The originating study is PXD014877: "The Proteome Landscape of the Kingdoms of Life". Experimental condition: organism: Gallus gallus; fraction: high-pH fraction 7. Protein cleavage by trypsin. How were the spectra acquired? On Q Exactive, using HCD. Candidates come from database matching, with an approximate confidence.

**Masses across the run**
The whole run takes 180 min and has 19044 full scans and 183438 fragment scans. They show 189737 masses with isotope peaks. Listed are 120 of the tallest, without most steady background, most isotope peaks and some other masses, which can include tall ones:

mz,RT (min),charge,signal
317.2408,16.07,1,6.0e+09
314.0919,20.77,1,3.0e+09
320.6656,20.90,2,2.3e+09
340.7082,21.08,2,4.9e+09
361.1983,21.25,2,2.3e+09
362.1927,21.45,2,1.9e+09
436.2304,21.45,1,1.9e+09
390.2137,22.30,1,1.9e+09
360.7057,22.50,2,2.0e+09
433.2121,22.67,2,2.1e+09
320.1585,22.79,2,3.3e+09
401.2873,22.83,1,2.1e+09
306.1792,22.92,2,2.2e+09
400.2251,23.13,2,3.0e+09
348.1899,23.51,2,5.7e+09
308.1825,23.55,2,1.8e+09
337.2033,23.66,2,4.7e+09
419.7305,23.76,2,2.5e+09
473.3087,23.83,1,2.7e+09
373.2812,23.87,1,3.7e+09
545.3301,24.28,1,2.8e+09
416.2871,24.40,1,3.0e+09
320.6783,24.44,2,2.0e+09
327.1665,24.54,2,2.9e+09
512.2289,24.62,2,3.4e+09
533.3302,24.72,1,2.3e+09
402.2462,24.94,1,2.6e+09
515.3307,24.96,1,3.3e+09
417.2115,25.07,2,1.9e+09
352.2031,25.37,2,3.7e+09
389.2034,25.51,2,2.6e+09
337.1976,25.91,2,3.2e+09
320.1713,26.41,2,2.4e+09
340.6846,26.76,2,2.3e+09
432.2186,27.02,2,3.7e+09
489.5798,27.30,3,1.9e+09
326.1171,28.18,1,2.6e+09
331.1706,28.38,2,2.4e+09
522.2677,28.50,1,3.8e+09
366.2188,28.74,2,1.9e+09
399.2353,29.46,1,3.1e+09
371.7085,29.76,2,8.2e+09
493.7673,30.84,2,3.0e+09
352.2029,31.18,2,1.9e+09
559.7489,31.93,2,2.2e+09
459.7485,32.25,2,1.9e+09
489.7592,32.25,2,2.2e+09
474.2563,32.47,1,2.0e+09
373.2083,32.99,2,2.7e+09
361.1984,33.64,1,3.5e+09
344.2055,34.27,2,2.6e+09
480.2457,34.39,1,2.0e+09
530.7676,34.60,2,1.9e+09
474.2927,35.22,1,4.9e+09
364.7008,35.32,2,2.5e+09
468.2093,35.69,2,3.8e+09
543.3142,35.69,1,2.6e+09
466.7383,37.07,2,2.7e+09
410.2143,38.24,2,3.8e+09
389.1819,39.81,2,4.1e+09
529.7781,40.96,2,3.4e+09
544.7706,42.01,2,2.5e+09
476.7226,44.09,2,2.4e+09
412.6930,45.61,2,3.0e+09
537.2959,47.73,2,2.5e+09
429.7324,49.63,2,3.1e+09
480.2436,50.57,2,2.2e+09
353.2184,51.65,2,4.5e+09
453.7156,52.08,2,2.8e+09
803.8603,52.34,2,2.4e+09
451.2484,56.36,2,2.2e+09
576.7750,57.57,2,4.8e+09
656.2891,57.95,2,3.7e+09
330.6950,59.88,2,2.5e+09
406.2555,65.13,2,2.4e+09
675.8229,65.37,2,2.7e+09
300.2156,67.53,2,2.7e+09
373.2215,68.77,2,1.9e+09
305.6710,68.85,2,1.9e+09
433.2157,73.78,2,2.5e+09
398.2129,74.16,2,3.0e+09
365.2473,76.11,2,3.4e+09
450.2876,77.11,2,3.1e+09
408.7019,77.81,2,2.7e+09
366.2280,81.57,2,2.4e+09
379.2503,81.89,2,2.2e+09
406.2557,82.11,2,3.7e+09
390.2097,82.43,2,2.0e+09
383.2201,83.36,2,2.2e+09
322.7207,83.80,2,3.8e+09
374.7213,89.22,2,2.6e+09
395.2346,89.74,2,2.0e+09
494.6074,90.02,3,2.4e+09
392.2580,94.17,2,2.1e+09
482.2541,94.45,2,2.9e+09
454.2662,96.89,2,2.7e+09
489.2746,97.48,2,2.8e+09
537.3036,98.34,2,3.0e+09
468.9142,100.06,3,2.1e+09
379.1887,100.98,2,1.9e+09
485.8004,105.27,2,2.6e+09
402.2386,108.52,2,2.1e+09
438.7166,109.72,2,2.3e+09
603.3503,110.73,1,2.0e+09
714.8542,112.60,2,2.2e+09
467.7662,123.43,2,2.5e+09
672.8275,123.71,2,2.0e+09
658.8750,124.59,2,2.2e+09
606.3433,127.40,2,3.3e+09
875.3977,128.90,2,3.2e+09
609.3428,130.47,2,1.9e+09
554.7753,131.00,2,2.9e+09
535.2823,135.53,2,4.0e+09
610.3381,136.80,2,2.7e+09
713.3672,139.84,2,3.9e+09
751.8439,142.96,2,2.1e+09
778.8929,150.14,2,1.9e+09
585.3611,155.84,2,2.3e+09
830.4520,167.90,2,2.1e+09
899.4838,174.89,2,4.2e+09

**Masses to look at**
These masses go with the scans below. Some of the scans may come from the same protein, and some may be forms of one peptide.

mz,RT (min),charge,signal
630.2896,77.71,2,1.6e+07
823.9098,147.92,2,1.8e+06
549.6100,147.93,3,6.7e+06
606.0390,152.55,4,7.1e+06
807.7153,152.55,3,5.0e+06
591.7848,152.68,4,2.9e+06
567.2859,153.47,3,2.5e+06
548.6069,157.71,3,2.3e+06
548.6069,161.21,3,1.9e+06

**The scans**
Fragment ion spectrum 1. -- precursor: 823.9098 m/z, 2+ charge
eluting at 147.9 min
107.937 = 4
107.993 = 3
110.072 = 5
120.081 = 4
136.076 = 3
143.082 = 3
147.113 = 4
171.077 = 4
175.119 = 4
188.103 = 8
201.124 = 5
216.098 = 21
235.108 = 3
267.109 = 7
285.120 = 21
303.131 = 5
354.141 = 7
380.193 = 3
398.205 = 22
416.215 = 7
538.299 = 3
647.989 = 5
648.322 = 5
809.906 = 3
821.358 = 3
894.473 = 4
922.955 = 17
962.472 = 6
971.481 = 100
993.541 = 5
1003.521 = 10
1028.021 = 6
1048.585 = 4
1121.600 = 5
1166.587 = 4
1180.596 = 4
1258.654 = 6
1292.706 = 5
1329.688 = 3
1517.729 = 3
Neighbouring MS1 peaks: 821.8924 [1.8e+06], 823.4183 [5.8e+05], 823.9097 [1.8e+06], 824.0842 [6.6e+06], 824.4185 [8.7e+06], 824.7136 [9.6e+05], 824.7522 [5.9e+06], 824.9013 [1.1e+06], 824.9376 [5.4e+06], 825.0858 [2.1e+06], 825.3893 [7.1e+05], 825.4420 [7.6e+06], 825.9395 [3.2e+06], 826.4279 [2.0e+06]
Leading candidate: none found

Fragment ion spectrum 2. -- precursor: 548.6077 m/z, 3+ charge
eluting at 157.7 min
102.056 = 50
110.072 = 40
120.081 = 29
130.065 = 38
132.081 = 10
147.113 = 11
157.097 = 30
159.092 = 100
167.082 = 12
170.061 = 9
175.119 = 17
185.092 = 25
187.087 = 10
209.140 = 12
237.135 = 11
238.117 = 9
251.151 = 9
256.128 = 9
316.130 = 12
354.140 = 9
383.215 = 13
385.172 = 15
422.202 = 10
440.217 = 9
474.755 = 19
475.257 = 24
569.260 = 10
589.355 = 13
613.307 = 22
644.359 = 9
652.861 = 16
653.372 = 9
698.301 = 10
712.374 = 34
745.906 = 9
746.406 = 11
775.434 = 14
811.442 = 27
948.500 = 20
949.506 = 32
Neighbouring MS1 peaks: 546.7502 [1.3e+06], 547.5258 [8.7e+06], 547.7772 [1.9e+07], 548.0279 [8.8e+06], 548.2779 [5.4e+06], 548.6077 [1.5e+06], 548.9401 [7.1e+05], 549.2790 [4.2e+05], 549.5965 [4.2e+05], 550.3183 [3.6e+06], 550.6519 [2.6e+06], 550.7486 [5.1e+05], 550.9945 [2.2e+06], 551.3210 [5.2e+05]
Leading candidate: TDHLSWEWN[Deamidated]LTIK [tentative]
Source protein: Rho GDP-dissociation inhibitor 1 (ARHGDIA, F1P3P3), if the peptide is right
Labelled peaks: 147.11 = y1, 589.36 = y5, 775.43 = y6, 354.14 = b3, 102.06 = imm(E), 110.07 = imm(H), 159.09 = imm(W)

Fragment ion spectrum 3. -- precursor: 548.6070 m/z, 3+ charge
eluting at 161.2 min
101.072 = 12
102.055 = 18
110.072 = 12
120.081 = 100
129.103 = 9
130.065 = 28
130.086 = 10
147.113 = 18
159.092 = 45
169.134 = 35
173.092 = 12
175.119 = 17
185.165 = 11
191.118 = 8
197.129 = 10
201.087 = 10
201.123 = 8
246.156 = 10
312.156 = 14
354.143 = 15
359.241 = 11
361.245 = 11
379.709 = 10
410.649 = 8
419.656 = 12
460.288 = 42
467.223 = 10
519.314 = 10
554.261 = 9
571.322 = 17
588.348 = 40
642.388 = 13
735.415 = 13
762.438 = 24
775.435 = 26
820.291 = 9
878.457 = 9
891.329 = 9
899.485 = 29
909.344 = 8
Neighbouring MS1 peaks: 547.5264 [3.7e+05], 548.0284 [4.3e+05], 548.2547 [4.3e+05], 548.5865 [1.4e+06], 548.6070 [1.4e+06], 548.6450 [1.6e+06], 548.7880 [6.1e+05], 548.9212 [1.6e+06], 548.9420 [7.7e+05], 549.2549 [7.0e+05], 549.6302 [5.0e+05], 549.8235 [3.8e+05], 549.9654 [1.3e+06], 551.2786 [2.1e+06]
Leading candidate: TDHLSWEWN[Deamidated]LTIK [fairly confident]
Source protein: Rho GDP-dissociation inhibitor 1 (ARHGDIA, F1P3P3)
Labelled peaks: 147.11 = y1, 361.25 = y3, 775.44 = y6, 354.14 = b3, 467.22 = b4, 554.26 = b5, 129.10 = y1-H2O, 130.09 = y1-NH3, 379.71 = y6-NH3++, 102.06 = imm(E), 110.07 = imm(H), 159.09 = imm(W)

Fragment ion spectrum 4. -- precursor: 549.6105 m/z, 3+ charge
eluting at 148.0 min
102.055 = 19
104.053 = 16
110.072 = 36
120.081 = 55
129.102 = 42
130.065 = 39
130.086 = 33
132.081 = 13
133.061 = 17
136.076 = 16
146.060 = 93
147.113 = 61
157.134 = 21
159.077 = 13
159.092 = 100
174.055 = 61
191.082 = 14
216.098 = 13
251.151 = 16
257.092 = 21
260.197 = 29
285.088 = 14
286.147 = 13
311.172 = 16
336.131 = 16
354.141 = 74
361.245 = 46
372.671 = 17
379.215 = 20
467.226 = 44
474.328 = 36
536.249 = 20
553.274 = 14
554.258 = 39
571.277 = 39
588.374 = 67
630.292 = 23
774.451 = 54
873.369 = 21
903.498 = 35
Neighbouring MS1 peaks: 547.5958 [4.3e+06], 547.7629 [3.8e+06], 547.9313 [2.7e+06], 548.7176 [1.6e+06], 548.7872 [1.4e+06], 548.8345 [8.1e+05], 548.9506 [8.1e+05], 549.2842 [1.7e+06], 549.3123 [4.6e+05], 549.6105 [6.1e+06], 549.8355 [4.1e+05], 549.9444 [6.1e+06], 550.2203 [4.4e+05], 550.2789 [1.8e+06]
Against scan 3, this peptide measures about 3.01 Da heavier. The peaks in common include that scan's b3, b4, b5, y1 and y3.
Leading candidate: TDHLSW[Trp->Kynurenin]EWNLTIK [fairly confident]
Source protein: Rho GDP-dissociation inhibitor 1 (ARHGDIA, F1P3P3)
Labelled peaks: 147.11 = y1, 260.20 = y2, 361.25 = y3, 474.33 = y4, 588.37 = y5, 774.45 = y6, 903.50 = y7, 354.14 = b3, 467.23 = b4, 554.26 = b5, 372.67 = b6++, 873.37 = b7, 129.10 = y1-H2O, 130.09 = y1-NH3, 379.22 = y6-NH3++, 336.13 = b3-H2O, 536.25 = b5-H2O, 251.15 = int(HL), 102.06 = imm(E), 110.07 = imm(H), 159.09 = imm(W)

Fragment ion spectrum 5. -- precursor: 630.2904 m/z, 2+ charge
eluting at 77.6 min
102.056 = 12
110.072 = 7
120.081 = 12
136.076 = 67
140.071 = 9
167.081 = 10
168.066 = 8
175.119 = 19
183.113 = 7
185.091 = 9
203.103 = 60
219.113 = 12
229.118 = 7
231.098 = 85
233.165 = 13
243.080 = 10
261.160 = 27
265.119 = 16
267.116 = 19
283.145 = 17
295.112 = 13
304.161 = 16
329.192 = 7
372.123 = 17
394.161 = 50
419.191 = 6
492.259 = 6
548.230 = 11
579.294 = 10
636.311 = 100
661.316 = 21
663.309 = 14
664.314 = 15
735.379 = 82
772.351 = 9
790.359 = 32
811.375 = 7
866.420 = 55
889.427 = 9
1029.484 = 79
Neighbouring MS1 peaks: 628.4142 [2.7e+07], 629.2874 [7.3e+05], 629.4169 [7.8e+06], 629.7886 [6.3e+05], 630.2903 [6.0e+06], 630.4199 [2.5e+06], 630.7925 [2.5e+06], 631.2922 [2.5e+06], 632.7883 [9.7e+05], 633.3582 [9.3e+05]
Leading candidate: TEYMVGSYGPR [confident]
Source protein: Rho GDP-dissociation inhibitor 1 (ARHGDIA, F1P3P3)
Labelled peaks: 175.12 = y1, 329.19 = y3, 492.26 = y4, 579.29 = y5, 636.31 = y6, 735.38 = y7, 866.42 = y8, 1029.48 = y9, 231.10 = b2, 394.16 = b3, 203.10 = a2, 267.12 = int(YM-CO), 295.11 = int(YM), 102.06 = imm(E), 136.08 = imm(Y)

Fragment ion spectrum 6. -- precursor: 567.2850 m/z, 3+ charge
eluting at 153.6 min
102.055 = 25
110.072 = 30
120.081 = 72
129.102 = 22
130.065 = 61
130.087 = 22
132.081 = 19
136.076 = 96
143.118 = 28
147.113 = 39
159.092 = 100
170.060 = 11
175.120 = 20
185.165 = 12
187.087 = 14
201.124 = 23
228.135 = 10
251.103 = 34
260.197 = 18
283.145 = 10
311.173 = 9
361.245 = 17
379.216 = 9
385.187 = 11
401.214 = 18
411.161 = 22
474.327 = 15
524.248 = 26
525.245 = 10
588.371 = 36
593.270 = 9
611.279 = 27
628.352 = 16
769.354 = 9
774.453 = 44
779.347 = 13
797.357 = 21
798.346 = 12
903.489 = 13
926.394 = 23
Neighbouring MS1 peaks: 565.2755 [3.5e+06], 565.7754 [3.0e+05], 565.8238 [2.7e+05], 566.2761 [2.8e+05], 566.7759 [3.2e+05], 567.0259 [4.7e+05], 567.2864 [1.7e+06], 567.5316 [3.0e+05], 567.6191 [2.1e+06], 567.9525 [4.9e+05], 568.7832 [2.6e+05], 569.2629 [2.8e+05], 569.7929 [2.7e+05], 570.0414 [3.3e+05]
Relative to scan 4, the neutral mass is about 53.02 Da heavier. The peaks in common include scan 4's y1, y2, y3, y4, y5, y6 and y7. Moved by the same mass: scan 4's b7 to 926.39.
Leading candidate: TDH[Carbamidomethyl]LSWEWNLTIK [tentative]; [Carbamidomethyl]-TDHLSWEWNLTIK [doubtful]
Source protein: Rho GDP-dissociation inhibitor 1 (ARHGDIA, F1P3P3), if the peptide is right
Labelled peaks, assuming the first: 147.11 = y1, 260.20 = y2, 361.25 = y3, 474.33 = y4, 588.37 = y5, 774.45 = y6, 903.49 = y7, 411.16 = b3, 524.25 = b4, 611.28 = b5, 797.36 = b6, 926.39 = b7, 129.10 = y1-H2O, 130.09 = y1-NH3, 379.22 = y6-NH3++, 593.27 = b5-H2O, 779.35 = b6-H2O, 201.12 = int(LS), 228.14 = int(NL), 102.06 = imm(E), 110.07 = imm(H), 159.09 = imm(W)

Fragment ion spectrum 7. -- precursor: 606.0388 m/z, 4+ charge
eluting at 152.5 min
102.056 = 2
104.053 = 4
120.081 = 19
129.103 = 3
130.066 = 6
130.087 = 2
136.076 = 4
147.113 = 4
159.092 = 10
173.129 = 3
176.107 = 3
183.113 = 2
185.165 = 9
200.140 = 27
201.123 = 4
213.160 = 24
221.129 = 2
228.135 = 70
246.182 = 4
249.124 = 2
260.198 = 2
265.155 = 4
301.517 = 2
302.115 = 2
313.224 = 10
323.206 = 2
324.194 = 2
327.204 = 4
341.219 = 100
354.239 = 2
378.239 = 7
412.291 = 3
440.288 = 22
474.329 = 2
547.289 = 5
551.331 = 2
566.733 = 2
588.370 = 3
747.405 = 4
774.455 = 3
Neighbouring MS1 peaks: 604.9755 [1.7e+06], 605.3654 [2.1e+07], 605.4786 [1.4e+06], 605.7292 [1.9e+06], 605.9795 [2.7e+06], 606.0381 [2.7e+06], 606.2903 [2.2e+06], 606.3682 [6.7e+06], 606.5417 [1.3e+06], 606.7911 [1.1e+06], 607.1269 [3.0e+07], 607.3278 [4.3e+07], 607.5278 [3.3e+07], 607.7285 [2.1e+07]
Leading candidate: FTDDDK[Carbamidomethyl]TDHLSWEWNLTIK [doubtful]; FTDDDKTDH[Carbamidomethyl]LSWEWNLTIK [doubtful]
Source protein: Rho GDP-dissociation inhibitor 1 (ARHGDIA, F1P3P3), if the peptide is right
Labelled peaks, assuming the first: 147.11 = y1, 260.20 = y2, 474.33 = y4, 588.37 = y5, 774.46 = y6, 249.12 = b2, 566.73 = b9++, 129.10 = y1-H2O, 130.09 = y1-NH3, 221.13 = a2, 102.06 = imm(E), 120.08 = imm(F), 159.09 = imm(W)

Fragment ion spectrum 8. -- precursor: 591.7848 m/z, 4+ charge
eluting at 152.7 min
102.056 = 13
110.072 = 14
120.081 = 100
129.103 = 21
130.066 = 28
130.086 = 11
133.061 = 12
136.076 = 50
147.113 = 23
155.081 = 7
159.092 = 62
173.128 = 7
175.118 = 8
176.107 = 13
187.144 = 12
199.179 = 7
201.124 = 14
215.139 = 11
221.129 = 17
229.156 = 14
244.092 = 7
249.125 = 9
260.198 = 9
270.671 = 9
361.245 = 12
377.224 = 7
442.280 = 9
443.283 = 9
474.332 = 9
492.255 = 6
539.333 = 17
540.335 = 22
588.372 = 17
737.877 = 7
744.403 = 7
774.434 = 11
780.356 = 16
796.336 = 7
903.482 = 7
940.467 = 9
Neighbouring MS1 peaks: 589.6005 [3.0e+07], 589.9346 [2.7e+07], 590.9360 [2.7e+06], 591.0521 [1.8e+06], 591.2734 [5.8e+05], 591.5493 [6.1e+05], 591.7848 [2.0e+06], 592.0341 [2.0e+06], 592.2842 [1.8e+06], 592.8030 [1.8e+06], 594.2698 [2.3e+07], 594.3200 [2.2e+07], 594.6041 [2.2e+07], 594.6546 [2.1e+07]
Relative to scan 4, this peptide measures about 717.30 Da heavier. Shared peaks include that scan's y1, y2, y3, y4 and y5.
Leading candidate: FTDDDKTDHLSWEWNLTIK [fairly confident]
Source protein: Rho GDP-dissociation inhibitor 1 (ARHGDIA, F1P3P3)
Labelled peaks: 147.11 = y1, 260.20 = y2, 361.25 = y3, 474.33 = y4, 588.37 = y5, 249.13 = b2, 129.10 = y1-H2O, 130.09 = y1-NH3, 229.16 = y4-NH3++, 221.13 = a2, 173.13 = int(LS-CO), 187.14 = int(LT-CO), 201.12 = int(LS), 215.14 = int(LT), 102.06 = imm(E), 110.07 = imm(H), 120.08 = imm(F), 159.09 = imm(W)

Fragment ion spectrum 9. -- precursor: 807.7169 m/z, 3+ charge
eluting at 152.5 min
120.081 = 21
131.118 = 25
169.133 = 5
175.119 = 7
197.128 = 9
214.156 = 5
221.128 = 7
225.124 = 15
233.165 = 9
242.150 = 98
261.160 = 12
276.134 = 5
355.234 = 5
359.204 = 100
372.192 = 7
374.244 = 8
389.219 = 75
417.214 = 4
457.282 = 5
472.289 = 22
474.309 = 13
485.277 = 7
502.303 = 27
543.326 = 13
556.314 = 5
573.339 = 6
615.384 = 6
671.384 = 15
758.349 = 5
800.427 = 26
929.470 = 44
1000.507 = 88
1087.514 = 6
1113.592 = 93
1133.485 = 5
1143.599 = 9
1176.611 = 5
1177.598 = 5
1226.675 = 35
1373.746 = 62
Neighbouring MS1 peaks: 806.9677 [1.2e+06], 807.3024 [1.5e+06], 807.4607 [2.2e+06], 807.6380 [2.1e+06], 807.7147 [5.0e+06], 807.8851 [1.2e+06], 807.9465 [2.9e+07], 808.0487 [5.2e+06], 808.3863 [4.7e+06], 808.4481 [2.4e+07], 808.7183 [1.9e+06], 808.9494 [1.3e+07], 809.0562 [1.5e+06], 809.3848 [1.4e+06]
Leading candidate: FTDDDK[Carbamidomethyl]TDHLSWEWNLTIK [doubtful]; FTDDDKTDH[Carbamidomethyl]LSWEWNLTIK [doubtful]; [Carbamidomethyl]-FTDDDKTDHLSWEWNLTIK [doubtful]
Source protein: Rho GDP-dissociation inhibitor 1 (ARHGDIA, F1P3P3), if the peptide is right
Labelled peaks, assuming the first: 1176.61 = y9, 221.13 = a2, 120.08 = imm(F)

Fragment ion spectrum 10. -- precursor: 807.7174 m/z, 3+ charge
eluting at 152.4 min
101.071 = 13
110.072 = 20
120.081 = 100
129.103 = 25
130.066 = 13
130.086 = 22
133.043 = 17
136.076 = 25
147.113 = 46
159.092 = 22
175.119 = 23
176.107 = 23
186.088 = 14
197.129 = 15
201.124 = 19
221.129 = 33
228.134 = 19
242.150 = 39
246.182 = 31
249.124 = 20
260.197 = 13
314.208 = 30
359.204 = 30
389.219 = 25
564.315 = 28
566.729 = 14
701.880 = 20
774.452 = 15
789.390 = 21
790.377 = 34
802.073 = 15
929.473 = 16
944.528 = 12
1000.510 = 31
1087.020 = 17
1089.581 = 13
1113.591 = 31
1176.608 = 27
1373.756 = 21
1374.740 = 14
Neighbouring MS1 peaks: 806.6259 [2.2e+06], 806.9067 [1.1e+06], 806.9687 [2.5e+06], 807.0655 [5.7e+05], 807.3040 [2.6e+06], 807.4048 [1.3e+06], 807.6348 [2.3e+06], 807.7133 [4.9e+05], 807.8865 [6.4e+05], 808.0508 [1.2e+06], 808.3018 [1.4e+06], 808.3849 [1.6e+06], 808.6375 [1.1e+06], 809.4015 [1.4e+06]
Leading candidate: FTDDDK[Carbamidomethyl]TDHLSWEWNLTIK [doubtful]; FTDDDKTDH[Carbamidomethyl]LSWEWNLTIK [doubtful]
Source protein: Rho GDP-dissociation inhibitor 1 (ARHGDIA, F1P3P3), if the peptide is right
Labelled peaks, assuming the first: 147.11 = y1, 260.20 = y2, 774.45 = y6, 1089.58 = y8, 1176.61 = y9, 1087.02 = y17++, 249.12 = b2, 566.73 = b9++, 129.10 = y1-H2O, 130.09 = y1-NH3, 221.13 = a2, 110.07 = imm(H), 120.08 = imm(F), 159.09 = imm(W)

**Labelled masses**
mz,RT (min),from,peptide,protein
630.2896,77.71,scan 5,TEYMVGSYGPR,ARHGDIA
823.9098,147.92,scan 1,no label,-
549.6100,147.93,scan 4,TDHLSW[Trp->Kynurenin]EWNLTIK,ARHGDIA
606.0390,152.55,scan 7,FTDDDK[Carbamidomethyl]TDHLSWEWNLTIK (only a guess),"ARHGDIA, if the peptide is right"
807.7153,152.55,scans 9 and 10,FTDDDK[Carbamidomethyl]TDHLSWEWNLTIK (only a guess),"ARHGDIA, if the peptide is right"
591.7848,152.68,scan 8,FTDDDKTDHLSWEWNLTIK,ARHGDIA
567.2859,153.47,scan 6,TDH[Carbamidomethyl]LSWEWNLTIK (uncertain),"ARHGDIA, if the peptide is right"
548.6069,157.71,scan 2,TDHLSWEWN[Deamidated]LTIK (uncertain),"ARHGDIA, if the peptide is right"
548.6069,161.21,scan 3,TDHLSWEWN[Deamidated]LTIK,ARHGDIA

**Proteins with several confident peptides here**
- Scans 3, 4, 5 and 8: 3 peptides of Rho GDP-dissociation inhibitor 1 (ARHGDIA, F1P3P3). These scans cover residues 142-152 and 181-199 of its 204 residues. Scans 2, 6, 7, 9 and 10 may belong here too.